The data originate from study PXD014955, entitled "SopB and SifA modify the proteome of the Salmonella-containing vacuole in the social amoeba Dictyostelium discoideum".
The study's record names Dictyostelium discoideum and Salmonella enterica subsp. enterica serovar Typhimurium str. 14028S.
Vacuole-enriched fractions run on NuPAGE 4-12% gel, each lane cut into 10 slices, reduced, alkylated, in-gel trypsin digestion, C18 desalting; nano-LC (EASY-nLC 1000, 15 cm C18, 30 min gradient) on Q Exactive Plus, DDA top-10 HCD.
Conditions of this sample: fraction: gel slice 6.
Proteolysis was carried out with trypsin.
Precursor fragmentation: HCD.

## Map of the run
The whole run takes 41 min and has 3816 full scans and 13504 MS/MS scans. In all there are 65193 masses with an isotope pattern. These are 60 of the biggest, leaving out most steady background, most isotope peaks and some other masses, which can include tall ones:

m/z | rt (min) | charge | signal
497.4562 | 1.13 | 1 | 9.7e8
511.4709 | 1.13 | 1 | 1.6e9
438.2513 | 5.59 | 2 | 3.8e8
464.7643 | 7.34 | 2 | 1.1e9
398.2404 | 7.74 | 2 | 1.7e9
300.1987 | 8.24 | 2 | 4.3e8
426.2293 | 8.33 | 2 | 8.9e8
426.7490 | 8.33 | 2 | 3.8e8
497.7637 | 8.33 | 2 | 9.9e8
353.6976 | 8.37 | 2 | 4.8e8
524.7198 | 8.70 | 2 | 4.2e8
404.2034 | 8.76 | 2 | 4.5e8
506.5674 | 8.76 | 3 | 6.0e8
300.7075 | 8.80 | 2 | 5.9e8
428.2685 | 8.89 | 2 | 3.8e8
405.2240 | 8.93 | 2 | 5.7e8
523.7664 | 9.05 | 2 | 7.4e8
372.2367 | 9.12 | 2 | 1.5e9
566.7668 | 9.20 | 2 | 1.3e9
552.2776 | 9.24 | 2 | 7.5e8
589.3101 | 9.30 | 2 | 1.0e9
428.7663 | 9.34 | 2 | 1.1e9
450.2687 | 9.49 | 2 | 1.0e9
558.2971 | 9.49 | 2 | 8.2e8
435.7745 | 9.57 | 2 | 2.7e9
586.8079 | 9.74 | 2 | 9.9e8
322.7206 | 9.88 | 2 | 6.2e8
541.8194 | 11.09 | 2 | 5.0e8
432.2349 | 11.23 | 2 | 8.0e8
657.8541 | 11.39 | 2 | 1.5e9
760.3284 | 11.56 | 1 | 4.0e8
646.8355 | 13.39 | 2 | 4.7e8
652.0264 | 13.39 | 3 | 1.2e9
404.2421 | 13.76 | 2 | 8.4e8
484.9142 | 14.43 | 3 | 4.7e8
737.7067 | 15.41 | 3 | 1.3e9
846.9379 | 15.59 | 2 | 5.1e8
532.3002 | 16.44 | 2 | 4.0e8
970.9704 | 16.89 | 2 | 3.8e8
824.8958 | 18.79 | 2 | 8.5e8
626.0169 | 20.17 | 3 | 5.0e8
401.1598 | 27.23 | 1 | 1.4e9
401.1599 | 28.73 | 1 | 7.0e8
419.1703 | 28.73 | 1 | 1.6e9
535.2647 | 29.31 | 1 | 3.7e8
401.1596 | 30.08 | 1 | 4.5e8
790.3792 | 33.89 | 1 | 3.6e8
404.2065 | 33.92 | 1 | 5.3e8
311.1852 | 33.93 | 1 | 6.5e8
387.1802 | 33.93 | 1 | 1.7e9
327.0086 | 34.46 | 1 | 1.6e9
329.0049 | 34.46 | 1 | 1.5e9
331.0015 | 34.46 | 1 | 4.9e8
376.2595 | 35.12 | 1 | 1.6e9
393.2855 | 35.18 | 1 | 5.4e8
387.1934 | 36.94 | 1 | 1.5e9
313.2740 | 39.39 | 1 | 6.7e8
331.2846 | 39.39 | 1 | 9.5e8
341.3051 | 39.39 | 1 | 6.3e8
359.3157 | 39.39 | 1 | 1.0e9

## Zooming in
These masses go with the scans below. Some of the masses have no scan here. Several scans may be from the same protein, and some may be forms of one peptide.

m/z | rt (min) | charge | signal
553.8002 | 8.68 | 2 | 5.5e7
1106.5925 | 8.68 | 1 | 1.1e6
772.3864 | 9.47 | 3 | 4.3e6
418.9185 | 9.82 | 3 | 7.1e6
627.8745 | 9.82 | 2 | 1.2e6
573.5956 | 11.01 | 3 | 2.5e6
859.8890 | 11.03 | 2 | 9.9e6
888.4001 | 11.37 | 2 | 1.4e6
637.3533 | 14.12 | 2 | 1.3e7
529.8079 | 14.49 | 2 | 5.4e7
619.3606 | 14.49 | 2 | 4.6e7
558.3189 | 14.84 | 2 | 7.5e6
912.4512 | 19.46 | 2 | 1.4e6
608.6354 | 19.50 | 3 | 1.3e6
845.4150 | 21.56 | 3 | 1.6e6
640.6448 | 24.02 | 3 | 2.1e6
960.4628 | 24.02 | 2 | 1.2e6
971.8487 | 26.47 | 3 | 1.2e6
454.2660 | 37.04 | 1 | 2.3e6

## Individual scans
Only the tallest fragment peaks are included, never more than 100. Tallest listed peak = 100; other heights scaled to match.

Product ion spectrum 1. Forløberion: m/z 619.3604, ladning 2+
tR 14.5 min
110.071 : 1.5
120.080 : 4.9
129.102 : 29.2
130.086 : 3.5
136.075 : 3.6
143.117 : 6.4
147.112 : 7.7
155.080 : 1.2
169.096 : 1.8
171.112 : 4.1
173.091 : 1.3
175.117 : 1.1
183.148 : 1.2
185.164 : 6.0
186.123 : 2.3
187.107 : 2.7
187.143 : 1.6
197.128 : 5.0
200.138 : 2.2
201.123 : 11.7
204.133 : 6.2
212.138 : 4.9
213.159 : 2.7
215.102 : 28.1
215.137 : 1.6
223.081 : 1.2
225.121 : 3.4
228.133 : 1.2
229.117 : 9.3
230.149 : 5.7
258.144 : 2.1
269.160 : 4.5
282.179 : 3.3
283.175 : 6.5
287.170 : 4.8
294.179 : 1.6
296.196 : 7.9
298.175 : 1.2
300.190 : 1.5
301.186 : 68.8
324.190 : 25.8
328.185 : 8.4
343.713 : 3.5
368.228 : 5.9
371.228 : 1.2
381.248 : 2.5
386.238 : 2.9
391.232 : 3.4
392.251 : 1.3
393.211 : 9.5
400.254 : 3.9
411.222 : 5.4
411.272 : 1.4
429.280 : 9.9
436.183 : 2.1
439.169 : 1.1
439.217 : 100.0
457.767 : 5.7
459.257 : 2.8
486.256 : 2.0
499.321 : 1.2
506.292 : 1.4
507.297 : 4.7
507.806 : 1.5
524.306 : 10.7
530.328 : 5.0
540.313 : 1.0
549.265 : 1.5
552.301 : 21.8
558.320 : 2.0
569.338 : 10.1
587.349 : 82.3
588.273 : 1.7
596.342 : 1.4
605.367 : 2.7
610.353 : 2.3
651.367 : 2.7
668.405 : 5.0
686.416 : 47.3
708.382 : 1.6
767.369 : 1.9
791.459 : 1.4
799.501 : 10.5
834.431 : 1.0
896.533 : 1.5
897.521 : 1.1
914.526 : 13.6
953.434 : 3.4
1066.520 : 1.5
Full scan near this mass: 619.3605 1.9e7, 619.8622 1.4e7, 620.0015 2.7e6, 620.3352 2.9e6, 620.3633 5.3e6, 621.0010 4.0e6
Candidate: [-17.0265]-QLVDLVGTKPGK
Estimated probability: 0.99
Source protein: V-type proton ATPase subunit C (vatC, P54648)
Peak labels: 439.217 b4, 587.349 y6, 301.186 y3, 686.416 y7, 129.102 y1-H2O, 215.102 internal VD, 324.190 b3, 552.301 b5, 914.526 y9, 201.123 internal DL-CO, 524.306 a5, 799.501 y8, 569.338 y6-H2O, 429.280 y4, 229.117 internal DL, 328.185 internal LVD, 296.196 a3, 147.112 y1, 283.175 y3-H2O, 204.133 y2, 185.164 internal LV-CO, 457.767 y9^2+, 230.149 internal TK, 411.222 a4, 668.405 y7-H2O, 197.128 a2, 530.328 y5, 212.138 internal TK-H2O, 287.170 internal GTK, 507.297 y10^2+, 269.160 internal GTK-H2O, 400.254 y8^2+, 343.713 y7^2+, 130.086 y1-NH3, 225.121 b2, 386.238 internal VGTK, 213.159 internal LV, 651.367 b6, 187.107 y2-NH3, 186.123 y2-H2O, 610.353 parent-H2O^2+, 258.144 internal VGT, 294.179 y6^2+, 708.382 b7, 411.272 y4-H2O, 371.228 internal LVGT, 155.080 internal PG

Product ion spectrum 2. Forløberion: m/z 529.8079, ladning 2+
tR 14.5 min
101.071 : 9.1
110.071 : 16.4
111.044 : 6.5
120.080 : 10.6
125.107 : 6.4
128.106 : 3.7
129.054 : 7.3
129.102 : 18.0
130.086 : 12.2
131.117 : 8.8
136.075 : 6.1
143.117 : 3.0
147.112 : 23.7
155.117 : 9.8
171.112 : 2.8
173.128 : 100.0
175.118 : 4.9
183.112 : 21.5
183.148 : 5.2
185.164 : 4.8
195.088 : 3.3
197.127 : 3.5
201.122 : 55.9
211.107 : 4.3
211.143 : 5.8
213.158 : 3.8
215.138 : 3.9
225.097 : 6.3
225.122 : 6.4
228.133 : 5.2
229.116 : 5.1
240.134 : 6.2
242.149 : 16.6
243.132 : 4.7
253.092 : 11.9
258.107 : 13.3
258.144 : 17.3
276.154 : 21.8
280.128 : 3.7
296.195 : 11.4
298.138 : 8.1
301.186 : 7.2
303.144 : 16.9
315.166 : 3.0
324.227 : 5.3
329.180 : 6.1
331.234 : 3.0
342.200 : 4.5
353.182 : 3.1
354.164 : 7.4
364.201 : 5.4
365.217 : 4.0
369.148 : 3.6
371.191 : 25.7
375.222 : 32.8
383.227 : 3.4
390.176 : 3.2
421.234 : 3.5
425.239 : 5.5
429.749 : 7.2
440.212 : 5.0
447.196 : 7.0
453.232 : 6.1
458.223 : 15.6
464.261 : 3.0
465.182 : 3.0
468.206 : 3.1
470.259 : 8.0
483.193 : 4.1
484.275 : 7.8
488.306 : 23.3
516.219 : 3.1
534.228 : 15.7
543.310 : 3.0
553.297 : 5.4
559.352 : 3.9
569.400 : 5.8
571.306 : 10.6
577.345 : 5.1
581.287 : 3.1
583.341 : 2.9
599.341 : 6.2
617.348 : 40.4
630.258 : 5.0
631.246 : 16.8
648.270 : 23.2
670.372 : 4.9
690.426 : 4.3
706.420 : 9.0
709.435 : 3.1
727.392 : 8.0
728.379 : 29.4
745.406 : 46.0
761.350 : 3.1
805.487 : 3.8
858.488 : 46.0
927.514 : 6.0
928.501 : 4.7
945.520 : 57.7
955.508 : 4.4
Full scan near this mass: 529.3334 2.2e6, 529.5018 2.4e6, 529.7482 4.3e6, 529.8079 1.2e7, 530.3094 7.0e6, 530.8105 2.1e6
Candidate: LSLQEIVEK
Estimated probability: 0.99
Source protein: V-type proton ATPase subunit C (vatC, P54648)
Peak labels: 173.128 a2, 945.520 y8, 201.122 b2, 858.488 y7, 745.406 y6, 617.348 y5, 375.222 y3, 728.379 y6-NH3, 371.191 internal LQE, 147.112 y1, 488.306 y4, 276.154 y2, 183.112 b2-H2O, 129.102 y1-H2O, 258.144 y2-H2O, 242.149 internal LQ, 458.223 internal SLQE, 258.107 internal QE, 130.086 y1-NH3, 296.195 b3-H2O, 571.306 b5, 101.071 Q immonium, 470.259 internal QEIV, 727.392 y6-H2O, 484.275 internal LQEI, 429.749 y7^2+, 225.122 internal EI-H2O, 599.341 y5-H2O, 329.180 internal SLQ, 927.514 y8-H2O, 425.239 b4-NH3, 364.201 y6-H2O^2+, 553.297 b5-H2O, 229.116 internal VE, 185.164 internal IV-CO, 928.501 y8-NH3, 243.132 internal EI, 342.200 internal EIV, 211.107 internal VE-H2O, 215.138 internal EI-CO, 213.158 internal IV, 421.234 y7-NH3^2+, 353.182 internal LQE-H2O, 543.310 a5, 464.261 y8-H2O^2+

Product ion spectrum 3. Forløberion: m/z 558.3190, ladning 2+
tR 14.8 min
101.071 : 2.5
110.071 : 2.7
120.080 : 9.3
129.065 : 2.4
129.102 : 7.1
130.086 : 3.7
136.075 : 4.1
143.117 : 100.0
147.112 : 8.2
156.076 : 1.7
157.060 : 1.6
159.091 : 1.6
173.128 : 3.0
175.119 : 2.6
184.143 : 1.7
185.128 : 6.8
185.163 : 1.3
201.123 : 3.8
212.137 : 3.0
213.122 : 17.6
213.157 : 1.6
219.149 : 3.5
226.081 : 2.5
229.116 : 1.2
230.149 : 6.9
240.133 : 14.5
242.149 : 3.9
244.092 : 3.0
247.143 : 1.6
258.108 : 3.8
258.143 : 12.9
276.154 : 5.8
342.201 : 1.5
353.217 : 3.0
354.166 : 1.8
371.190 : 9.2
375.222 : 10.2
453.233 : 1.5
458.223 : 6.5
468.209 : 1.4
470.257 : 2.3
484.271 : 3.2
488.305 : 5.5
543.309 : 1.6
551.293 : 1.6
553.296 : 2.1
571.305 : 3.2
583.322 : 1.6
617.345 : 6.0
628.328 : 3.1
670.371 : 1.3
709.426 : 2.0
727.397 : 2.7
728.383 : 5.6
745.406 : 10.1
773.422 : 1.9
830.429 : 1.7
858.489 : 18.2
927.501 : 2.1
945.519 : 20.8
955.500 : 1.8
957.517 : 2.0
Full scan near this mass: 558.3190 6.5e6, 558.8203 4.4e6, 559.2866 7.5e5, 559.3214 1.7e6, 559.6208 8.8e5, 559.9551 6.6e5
Relative to scan 2, the neutral mass is about 57.02 Da heavier. The peaks in common include that scan's y1, y2, y3, y4, y5, y6, y7 and y8. Moved by the same mass: that scan's b2 to 258.143, b5 to 628.328.
Candidate: [+57.0215]-LSLQEIVEK
Estimated probability: 0.85
Source protein: V-type proton ATPase subunit C (vatC, P54648)
Peak labels: 143.117 a1, 945.519 y8, 858.489 y7, 240.133 b2-H2O, 258.143 b2, 375.222 y3, 745.406 y6, 371.190 internal LQE, 147.112 y1, 129.102 y1-H2O, 230.149 a2, 458.223 internal SLQE, 617.345 y5, 276.154 y2, 728.383 y6-NH3, 488.305 y4, 242.149 internal LQ, 258.108 internal QE, 201.123 internal SL, 130.086 y1-NH3, 484.271 internal LQEI, 628.328 b5, 353.217 b3-H2O, 173.128 internal SL-CO, 727.397 y6-H2O, 101.071 Q immonium, 470.257 internal QEIV, 927.501 y8-H2O, 213.157 internal IV, 342.201 internal EIV, 185.163 internal IV-CO, 229.116 internal VE

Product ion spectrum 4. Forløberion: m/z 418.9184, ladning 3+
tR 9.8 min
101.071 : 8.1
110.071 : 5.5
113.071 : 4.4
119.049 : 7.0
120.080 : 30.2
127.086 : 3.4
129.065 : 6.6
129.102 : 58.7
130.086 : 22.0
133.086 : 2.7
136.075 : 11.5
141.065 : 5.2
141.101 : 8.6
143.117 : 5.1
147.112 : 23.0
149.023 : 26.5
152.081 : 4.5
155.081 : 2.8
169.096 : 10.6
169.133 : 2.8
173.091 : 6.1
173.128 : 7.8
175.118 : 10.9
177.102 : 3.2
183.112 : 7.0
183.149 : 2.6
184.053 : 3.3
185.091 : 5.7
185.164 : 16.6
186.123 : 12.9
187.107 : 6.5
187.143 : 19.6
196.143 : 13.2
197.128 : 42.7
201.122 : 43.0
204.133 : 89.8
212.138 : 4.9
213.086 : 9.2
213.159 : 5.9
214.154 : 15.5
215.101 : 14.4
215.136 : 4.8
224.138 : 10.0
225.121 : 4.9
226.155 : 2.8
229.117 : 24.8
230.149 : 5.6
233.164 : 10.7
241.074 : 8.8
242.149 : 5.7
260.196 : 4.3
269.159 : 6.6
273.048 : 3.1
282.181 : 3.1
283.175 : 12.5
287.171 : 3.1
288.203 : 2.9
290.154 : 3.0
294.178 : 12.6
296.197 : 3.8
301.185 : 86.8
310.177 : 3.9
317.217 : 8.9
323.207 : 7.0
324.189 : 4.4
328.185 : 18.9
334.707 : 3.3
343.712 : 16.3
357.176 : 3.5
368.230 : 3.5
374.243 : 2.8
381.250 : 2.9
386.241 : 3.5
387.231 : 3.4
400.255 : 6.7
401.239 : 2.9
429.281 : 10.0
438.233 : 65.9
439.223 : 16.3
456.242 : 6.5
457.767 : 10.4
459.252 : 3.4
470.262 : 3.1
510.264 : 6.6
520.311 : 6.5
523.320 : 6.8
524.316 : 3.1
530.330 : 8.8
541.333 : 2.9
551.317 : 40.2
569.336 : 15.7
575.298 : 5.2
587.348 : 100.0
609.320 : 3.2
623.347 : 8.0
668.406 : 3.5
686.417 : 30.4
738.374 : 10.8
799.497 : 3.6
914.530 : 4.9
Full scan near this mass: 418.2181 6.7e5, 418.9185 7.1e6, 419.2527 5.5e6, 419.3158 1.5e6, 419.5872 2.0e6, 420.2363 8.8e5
Against scan 1, this peptide measures about 17.03 Da heavier. Shared peaks include scan 1's y6, y6^2+, y7, y7^2+, y8, y8^2+, y9 and y9^2+. Moved by the same mass: scan 1's b2 to 242.149, b4 to 456.242.
Candidate: QLVDLVGTKPGK
Estimated probability: 0.99
Source protein: V-type proton ATPase subunit C (vatC, P54648)
Peak labels: 587.348 y6, 204.133 y2, 301.185 y3, 438.233 b4-H2O, 129.102 y1-H2O, 201.122 internal DL-CO, 551.317 b5-H2O, 686.417 y7, 229.117 internal DL, 147.112 y1, 130.086 y1-NH3, 328.185 internal LVD, 185.164 internal LV-CO, 343.712 y7^2+, 214.154 a2, 215.101 internal VD, 186.123 y2-H2O, 294.178 y6^2+, 283.175 y3-H2O, 457.767 y9^2+, 224.138 b2-H2O, 429.281 y4, 530.330 y5, 101.071 a1, 323.207 b3-H2O, 400.255 y8^2+, 269.159 internal GTK-H2O, 456.242 b4, 187.107 y2-NH3, 213.159 internal LV, 242.149 b2, 230.149 internal TK, 225.121 b2-NH3, 212.138 internal TK-H2O, 914.530 y9, 324.189 b3-NH3, 799.497 y8, 386.241 internal VGTK, 127.086 internal PG-CO, 334.707 y7-H2O^2+, 287.171 internal GTK, 155.081 internal PG, 226.155 internal KP

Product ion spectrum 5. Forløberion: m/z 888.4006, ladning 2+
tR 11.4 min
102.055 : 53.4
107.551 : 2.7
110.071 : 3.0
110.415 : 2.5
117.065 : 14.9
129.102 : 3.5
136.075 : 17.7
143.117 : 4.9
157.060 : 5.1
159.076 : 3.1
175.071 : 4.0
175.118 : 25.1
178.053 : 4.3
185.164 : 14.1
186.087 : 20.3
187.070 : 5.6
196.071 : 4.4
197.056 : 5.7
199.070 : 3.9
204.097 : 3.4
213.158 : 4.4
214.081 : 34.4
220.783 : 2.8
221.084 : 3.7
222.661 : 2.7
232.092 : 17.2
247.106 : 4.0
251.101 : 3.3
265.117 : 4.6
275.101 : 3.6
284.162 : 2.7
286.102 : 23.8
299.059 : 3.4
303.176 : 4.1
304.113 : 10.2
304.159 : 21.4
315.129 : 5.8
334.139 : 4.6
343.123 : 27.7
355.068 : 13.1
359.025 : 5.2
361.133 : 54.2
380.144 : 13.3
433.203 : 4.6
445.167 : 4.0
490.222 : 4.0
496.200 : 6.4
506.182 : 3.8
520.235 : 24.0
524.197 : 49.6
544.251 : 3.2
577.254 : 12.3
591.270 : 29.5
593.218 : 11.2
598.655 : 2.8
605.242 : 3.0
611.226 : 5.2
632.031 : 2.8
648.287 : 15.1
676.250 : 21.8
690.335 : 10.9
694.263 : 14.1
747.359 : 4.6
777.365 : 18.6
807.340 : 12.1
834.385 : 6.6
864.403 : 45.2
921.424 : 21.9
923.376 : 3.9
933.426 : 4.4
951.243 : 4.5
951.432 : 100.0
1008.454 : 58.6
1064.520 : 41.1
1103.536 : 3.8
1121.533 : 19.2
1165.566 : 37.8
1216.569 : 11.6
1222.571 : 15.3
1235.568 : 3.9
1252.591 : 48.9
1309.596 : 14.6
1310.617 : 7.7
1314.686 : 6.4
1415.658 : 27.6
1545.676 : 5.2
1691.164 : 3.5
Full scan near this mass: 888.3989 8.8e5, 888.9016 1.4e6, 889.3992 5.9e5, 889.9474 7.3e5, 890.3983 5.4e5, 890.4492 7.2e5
Candidate: [+57.0215]-SSEYSTLSSSVASEER
Estimated probability: 0.65
Competing matches: SSE[+57.0215]YSTLSSSVASEER (confidence 0.05)
The doubt is over which residue is modified.
Source protein: V-type proton ATPase subunit C (vatC, P54648), if the peptide is right
Peak labels under the best match: 951.432 y9, 361.133 b3, 102.055 E immonium, 524.197 b4, 1252.591 y12, 864.403 y8, 1064.520 y10, 1165.566 y11, 214.081 b2-H2O, 591.270 y5, 343.123 b3-H2O, 1415.658 y13, 175.118 y1, 520.235 y4, 304.159 y2, 777.365 y7, 136.075 Y immonium, 232.092 b2, 117.065 a1, 694.263 b6-H2O, 380.144 internal SEY, 807.340 b7-H2O, 593.218 b5-H2O, 690.335 y6, 496.200 a4, 611.226 b5, 157.060 internal SS-H2O, 433.203 y3, 933.426 y9-H2O, 175.071 internal SS, 1235.568 y12-NH3, 506.182 b4-H2O, 204.097 a2, 251.101 internal YS, 159.076 internal AS

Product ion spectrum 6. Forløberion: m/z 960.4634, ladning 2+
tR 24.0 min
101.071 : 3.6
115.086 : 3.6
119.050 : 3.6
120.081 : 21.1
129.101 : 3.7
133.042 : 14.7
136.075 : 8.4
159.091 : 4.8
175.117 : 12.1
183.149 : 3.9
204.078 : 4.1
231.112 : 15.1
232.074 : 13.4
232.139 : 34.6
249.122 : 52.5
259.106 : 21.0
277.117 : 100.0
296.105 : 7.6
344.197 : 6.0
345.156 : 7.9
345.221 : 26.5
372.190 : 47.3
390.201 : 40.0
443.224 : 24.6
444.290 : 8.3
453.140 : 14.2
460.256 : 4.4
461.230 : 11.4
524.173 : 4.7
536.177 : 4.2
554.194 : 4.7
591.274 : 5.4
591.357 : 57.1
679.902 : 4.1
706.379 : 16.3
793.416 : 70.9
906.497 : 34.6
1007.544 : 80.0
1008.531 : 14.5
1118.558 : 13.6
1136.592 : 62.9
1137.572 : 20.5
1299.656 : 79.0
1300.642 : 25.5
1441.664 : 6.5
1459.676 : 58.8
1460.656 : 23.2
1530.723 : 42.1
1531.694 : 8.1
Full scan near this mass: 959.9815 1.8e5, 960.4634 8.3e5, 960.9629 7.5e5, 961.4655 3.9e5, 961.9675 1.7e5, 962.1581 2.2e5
Candidate: EFLAC[+57.0215]YETISDFVLGR
Estimated probability: 0.99
Source protein: V-type proton ATPase subunit C (vatC, P54648)
Peak labels: 277.117 b2, 1007.544 y9, 1299.656 y11, 793.416 y7, 1136.592 y10, 1459.676 y12, 591.357 y5, 249.122 a2, 372.190 b3-H2O, 1530.723 y13, 390.201 b3, 906.497 y8, 232.139 y2, 345.221 y3, 443.224 b4-H2O, 120.081 F immonium, 259.106 b2-H2O, 706.379 y6, 133.042 C(cam) immonium, 453.140 internal C[+57.0215]YE, 232.074 internal AC[+57.0215], 175.117 y1, 461.230 b4, 136.075 Y immonium, 444.290 y4, 345.156 internal LAC[+57.0215], 1441.664 y12-H2O, 204.078 internal AC[+57.0215]-CO

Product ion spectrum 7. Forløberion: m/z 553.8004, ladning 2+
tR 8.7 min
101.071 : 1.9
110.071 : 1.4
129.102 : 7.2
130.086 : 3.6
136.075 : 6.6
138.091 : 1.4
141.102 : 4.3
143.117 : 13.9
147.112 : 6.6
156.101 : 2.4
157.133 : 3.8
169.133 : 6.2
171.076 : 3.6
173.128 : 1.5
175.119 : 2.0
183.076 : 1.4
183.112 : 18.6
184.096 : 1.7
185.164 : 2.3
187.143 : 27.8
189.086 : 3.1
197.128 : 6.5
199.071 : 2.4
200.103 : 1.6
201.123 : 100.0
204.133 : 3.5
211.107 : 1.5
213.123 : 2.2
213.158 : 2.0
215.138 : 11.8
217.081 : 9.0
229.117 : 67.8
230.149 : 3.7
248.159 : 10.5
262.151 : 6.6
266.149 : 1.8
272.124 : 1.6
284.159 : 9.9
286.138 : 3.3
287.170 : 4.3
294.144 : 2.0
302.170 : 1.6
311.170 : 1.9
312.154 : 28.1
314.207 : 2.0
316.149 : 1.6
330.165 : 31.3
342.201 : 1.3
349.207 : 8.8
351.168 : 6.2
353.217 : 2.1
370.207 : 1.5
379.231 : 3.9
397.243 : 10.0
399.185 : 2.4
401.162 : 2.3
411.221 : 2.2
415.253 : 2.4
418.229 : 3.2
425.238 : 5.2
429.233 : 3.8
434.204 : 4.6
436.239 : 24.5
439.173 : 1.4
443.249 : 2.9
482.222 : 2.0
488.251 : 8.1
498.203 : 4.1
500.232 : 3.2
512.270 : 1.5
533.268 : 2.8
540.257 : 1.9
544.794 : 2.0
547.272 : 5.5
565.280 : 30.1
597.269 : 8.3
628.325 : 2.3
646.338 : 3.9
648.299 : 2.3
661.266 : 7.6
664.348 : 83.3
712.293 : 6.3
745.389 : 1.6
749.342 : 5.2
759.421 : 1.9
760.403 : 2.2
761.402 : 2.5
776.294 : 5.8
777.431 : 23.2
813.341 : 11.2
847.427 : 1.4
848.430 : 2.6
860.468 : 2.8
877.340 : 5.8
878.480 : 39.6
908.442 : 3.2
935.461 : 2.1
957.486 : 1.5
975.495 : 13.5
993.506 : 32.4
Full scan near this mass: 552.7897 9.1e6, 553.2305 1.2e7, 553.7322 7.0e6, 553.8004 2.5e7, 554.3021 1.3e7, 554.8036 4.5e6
Candidate: IDTIVESTTK
Estimated probability: 0.99
Source protein: V-type proton ATPase subunit C (vatC, P54648)
Peak labels: 201.123 a2, 664.348 y6, 229.117 b2, 878.480 y8, 993.506 y9, 330.165 b3, 565.280 y5, 312.154 b3-H2O, 187.143 internal TI-CO, 436.239 y4, 777.431 y7, 975.495 y9-H2O, 215.138 internal TI, 248.159 y2, 217.081 internal DT, 349.207 y3, 488.251 y9-H2O^2+, 129.102 y1-H2O, 147.112 y1, 197.128 internal TI-H2O, 547.272 y5-H2O, 425.238 b4-H2O, 646.338 y6-H2O, 429.233 internal DTIV, 230.149 y2-H2O, 130.086 y1-NH3, 171.076 internal ST-H2O, 418.229 y4-H2O, 189.086 internal ST, 443.249 b4, 860.468 y8-H2O, 199.071 internal DT-H2O, 415.253 a4, 185.164 internal IV-CO, 760.403 y7-NH3, 213.158 internal IV, 314.207 internal TIV, 544.794 parent-H2O^2+, 759.421 y7-H2O, 316.149 internal VES, 302.170 a3, 211.107 b2-H2O, 342.201 internal IVE

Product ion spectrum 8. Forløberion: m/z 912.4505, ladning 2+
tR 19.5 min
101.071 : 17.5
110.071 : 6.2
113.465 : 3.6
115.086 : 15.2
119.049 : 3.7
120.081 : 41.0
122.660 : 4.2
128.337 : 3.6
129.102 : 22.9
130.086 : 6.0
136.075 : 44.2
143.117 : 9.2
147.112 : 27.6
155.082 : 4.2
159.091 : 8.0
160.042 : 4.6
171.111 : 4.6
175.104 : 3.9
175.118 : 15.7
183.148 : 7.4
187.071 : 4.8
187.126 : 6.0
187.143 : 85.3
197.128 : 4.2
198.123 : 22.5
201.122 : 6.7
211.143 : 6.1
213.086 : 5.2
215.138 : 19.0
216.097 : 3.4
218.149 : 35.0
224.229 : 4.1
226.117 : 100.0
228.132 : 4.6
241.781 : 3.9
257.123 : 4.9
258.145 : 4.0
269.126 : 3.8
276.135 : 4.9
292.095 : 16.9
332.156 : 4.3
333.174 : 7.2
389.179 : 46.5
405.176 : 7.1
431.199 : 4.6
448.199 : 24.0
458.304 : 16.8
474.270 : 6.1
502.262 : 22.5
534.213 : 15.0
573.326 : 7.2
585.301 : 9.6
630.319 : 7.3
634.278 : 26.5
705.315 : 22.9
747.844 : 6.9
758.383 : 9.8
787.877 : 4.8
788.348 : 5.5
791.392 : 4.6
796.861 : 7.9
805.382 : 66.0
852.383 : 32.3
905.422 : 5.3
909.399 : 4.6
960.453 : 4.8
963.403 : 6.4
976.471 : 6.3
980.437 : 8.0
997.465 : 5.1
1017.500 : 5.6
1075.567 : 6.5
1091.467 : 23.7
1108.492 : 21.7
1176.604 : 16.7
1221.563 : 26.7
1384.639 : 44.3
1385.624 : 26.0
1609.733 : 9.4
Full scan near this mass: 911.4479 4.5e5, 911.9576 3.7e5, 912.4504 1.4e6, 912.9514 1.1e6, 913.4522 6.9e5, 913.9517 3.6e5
Candidate: TIPQYLQQFAWDDAK
Estimated probability: 0.99
Source protein: V-type proton ATPase subunit C (vatC, P54648)
Peak labels: 226.117 internal PQ, 187.143 a2, 805.382 y13^2+, 389.179 internal PQY, 1384.639 y11, 136.075 Y immonium, 120.081 F immonium, 218.149 y2, 852.383 y7, 147.112 y1, 1221.563 y10, 634.278 y5, 448.199 y4, 1091.467 y9-NH3, 129.102 y1-H2O, 705.315 y6, 502.262 internal IPQY, 198.123 internal PQ-CO, 1108.492 y9, 215.138 b2, 101.071 Q immonium, 585.301 b5-H2O, 1609.733 y13, 159.091 W immonium, 980.437 y8, 796.861 y13-NH3^2+, 183.148 internal IP-CO, 630.319 internal PQYLQ, 333.174 y3, 747.844 y12-H2O^2+, 201.122 y2-NH3, 963.403 y8-NH3, 211.143 internal IP, 130.086 y1-NH3, 257.123 internal QQ, 187.071 internal DA, 197.128 b2-H2O

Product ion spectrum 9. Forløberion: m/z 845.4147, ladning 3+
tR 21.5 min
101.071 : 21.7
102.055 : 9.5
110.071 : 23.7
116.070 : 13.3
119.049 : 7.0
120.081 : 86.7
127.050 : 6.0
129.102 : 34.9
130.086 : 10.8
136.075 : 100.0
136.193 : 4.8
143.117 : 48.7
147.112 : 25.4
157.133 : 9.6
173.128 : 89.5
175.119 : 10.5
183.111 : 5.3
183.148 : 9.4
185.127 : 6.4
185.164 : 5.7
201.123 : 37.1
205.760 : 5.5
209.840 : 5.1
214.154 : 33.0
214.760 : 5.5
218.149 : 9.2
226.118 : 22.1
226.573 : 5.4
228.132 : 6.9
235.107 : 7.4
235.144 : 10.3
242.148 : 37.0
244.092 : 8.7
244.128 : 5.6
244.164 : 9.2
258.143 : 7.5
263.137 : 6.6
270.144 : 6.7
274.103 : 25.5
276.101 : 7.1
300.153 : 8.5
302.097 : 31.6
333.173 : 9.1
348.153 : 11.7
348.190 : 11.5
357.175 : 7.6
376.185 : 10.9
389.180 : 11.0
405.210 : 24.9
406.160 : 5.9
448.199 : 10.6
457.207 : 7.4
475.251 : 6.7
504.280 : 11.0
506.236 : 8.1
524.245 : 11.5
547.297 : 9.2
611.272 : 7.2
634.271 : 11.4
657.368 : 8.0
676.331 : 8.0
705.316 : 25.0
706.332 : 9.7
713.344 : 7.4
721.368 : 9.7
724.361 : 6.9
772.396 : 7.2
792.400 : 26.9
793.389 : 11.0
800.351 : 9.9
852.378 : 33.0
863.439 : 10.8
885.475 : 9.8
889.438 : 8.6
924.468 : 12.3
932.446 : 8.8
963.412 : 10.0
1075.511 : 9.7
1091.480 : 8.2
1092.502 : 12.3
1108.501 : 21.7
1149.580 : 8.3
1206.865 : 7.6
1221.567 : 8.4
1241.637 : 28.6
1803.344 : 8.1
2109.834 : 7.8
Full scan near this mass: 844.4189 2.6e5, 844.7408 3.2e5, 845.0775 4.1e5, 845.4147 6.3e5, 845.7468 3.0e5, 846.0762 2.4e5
Candidate: SLSIN[+0.9840]GHTIPQYLQQFAWDDAK at M+1
Estimated probability: 0.90
Source protein: V-type proton ATPase subunit C (vatC, P54648)
Peak labels: 136.075 Y immonium, 173.128 a2, 120.081 F immonium, 201.123 b2, 242.148 internal LQ, 129.102 y1-H2O, 214.154 internal LQ-CO, 852.378 y7, 302.097 internal DDA, 147.112 y1, 705.316 y6, 405.210 internal QYL, 110.071 H immonium, 226.118 internal PQ, 101.071 Q immonium, 1108.501 y9, 1092.502 b19-NH3^2+, 924.468 b9, 634.271 y5, 793.389 b8-H2O, 389.180 internal PQY, 130.086 y1-NH3, 448.199 y4, 963.412 y8-NH3, 218.149 y2, 333.173 y3, 1221.567 y10, 1149.580 b11, 1091.480 y9-NH3, 270.144 b3-H2O, 183.111 b2-H2O

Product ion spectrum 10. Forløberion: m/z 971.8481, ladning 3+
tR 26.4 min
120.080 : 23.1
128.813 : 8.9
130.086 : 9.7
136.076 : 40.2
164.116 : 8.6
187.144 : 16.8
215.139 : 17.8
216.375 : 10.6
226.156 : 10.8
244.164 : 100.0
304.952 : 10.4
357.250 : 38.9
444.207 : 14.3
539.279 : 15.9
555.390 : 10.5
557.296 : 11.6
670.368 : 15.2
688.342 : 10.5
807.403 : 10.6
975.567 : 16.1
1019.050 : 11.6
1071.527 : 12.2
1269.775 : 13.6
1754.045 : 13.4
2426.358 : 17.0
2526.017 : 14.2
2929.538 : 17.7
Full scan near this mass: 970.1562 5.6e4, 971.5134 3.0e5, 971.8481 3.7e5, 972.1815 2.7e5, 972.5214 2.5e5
Candidate: TLNDLITADNIVQTDYFTTAFVVIPK at M+1
Estimated probability: 0.90
Source protein: V-type proton ATPase subunit C (vatC, P54648)
Peak labels: 244.164 y2, 136.076 Y immonium, 357.250 y3, 120.080 F immonium, 215.139 b2, 187.144 a2, 539.279 b5-H2O, 670.368 b6, 444.207 b4, 1071.527 b10, 557.296 b5, 226.156 y2-H2O, 555.390 y5, 130.086 y1-NH3

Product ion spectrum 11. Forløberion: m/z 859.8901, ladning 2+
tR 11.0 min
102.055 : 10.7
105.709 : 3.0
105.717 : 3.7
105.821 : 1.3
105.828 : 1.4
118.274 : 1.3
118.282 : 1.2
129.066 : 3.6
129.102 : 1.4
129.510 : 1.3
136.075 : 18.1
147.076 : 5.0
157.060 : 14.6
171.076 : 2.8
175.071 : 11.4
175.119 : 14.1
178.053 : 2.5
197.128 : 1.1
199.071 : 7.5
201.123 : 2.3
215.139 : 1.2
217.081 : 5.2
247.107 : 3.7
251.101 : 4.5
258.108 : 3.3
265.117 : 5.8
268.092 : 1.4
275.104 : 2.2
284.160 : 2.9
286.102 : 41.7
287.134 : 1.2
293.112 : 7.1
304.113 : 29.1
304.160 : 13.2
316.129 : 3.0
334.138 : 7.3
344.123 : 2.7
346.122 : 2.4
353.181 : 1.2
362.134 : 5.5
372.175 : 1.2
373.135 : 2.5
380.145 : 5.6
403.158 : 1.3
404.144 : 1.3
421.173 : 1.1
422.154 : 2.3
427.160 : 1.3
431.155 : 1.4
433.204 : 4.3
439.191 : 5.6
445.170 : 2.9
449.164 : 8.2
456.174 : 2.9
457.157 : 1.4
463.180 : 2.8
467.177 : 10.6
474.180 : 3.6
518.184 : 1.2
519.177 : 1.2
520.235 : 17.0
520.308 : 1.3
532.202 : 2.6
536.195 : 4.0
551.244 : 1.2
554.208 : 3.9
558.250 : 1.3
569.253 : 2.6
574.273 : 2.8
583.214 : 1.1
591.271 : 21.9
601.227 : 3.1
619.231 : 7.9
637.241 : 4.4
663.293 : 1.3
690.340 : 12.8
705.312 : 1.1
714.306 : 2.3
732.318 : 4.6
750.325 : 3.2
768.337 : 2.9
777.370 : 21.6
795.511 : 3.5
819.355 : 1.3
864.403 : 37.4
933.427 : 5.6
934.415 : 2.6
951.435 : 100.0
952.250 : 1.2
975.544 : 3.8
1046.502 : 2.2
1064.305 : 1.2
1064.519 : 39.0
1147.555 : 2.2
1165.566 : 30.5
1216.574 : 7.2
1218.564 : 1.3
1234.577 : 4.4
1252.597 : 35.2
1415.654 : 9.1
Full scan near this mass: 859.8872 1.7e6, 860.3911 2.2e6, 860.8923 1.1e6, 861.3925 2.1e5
Candidate: SSEYSTLSSSVASEER
Estimated probability: 0.99
Source protein: V-type proton ATPase subunit C (vatC, P54648)
Peak labels: 951.435 y9, 286.102 b3-H2O, 1064.519 y10, 864.403 y8, 1252.597 y12, 1165.566 y11, 304.113 b3, 591.271 y5, 777.370 y7, 136.075 Y immonium, 520.235 y4, 157.060 b2-H2O, 175.119 y1, 304.160 y2, 690.340 y6, 175.071 b2, 102.055 E immonium, 467.177 b4, 1415.654 y13, 449.164 b4-H2O, 199.071 internal SE-H2O, 293.112 internal EY, 265.117 internal EY-CO, 380.145 internal SEY, 933.427 y9-H2O, 362.134 internal SEY-H2O, 217.081 internal SE, 147.076 a2, 251.101 internal YS, 637.241 b6-H2O, 1234.577 y12-H2O, 433.204 y3, 536.195 b5-H2O, 554.208 b5, 750.325 b7-H2O, 768.337 b7, 934.415 y9-NH3, 346.122 internal SEE, 201.123 internal LS, 1147.555 y11-H2O, 275.104 internal EY-H2O, 1046.502 y10-H2O, 215.139 internal TL, 287.134 y2-NH3, 197.128 internal TL-H2O

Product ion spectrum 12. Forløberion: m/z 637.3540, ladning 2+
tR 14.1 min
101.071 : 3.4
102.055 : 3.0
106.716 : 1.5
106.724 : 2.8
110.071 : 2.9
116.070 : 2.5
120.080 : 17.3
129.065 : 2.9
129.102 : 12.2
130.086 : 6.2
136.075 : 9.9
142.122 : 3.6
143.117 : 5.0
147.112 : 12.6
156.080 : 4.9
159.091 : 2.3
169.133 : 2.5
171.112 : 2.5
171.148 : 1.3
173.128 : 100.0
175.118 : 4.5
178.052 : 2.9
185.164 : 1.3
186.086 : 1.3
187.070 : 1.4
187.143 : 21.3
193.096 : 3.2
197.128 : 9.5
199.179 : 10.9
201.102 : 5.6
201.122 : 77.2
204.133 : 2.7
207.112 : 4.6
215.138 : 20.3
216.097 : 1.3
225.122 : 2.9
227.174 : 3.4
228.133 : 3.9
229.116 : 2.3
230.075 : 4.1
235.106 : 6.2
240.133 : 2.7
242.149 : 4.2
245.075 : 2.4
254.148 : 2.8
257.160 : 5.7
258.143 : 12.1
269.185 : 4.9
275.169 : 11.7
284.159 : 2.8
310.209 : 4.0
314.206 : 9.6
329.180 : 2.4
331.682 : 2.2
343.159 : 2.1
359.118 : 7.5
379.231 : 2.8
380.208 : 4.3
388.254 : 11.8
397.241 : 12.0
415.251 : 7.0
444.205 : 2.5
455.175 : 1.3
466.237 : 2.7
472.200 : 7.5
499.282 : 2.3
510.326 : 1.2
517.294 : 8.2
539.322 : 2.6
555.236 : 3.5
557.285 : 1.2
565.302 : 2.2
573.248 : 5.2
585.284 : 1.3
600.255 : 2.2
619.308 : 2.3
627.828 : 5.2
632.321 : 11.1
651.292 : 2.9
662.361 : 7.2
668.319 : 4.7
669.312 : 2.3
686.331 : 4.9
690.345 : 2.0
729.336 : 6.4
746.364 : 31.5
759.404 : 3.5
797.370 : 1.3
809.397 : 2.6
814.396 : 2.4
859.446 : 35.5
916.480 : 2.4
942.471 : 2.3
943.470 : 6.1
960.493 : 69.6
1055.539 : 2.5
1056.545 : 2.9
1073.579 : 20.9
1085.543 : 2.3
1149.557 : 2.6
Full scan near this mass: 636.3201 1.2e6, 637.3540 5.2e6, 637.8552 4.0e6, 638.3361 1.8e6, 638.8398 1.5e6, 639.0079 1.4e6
Candidate: SLITLNDELQK
Estimated probability: 0.99
Source protein: V-type proton ATPase subunit C (vatC, P54648)
Peak labels: 173.128 a2, 201.122 b2, 960.493 y8, 859.446 y7, 746.364 y6, 187.143 internal IT-CO, 1073.579 y9, 215.138 internal IT, 147.112 y1, 129.102 y1-H2O, 258.143 y2-NH3, 397.241 b4-H2O, 388.254 y3, 275.169 y2, 632.321 y5, 199.179 internal LI-CO, 314.206 b3, 197.128 internal IT-H2O, 517.294 y4, 472.200 internal LNDE, 359.118 internal NDE, 415.251 b4, 729.336 y6-NH3, 130.086 y1-NH3, 943.470 y8-NH3, 257.160 y2-H2O, 242.149 internal LQ, 230.075 internal ND, 228.133 internal LN, 101.071 Q immonium, 227.174 internal LI, 102.055 E immonium, 1056.545 y9-NH3, 444.205 internal TLND, 245.075 internal DE, 329.180 internal TLN, 499.282 y4-H2O, 343.159 internal LND, 510.326 b5-H2O

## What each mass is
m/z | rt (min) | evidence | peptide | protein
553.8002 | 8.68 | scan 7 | IDTIVESTTK | vatC
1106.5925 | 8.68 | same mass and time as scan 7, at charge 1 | IDTIVESTTK | vatC
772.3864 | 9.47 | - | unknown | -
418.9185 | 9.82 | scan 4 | QLVDLVGTKPGK | vatC
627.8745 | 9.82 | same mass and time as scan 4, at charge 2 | QLVDLVGTKPGK | vatC
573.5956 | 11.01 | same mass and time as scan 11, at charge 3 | SSEYSTLSSSVASEER | vatC
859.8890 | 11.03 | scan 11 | SSEYSTLSSSVASEER | vatC
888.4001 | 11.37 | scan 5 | [+57.0215]-SSEYSTLSSSVASEER (uncertain) | vatC, if the peptide is right
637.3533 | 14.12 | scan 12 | SLITLNDELQK | vatC
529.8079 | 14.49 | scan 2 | LSLQEIVEK | vatC
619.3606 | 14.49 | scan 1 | [-17.0265]-QLVDLVGTKPGK | vatC
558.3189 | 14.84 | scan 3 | [+57.0215]-LSLQEIVEK | vatC
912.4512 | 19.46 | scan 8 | TIPQYLQQFAWDDAK | vatC
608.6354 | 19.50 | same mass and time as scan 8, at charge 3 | TIPQYLQQFAWDDAK | vatC
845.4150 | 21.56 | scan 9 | SLSIN[+0.9840]GHTIPQYLQQFAWDDAK at M+1 | vatC
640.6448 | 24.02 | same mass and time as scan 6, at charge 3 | EFLAC[+57.0215]YETISDFVLGR | vatC
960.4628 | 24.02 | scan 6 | EFLAC[+57.0215]YETISDFVLGR | vatC
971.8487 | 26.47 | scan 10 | TLNDLITADNIVQTDYFTTAFVVIPK at M+1 | vatC
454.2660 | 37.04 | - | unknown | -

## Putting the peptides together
- Scans 1, 2, 3, 4, 6, 7, 8, 9, 10, 11 and 12: 9 peptides of V-type proton ATPase subunit C (vatC, P54648). These scans cover residues 52-72, 77-88, 91-112, 117-125, 141-156, 166-191 and 196-211 of its 368 residues. Scan 5 may belong here too.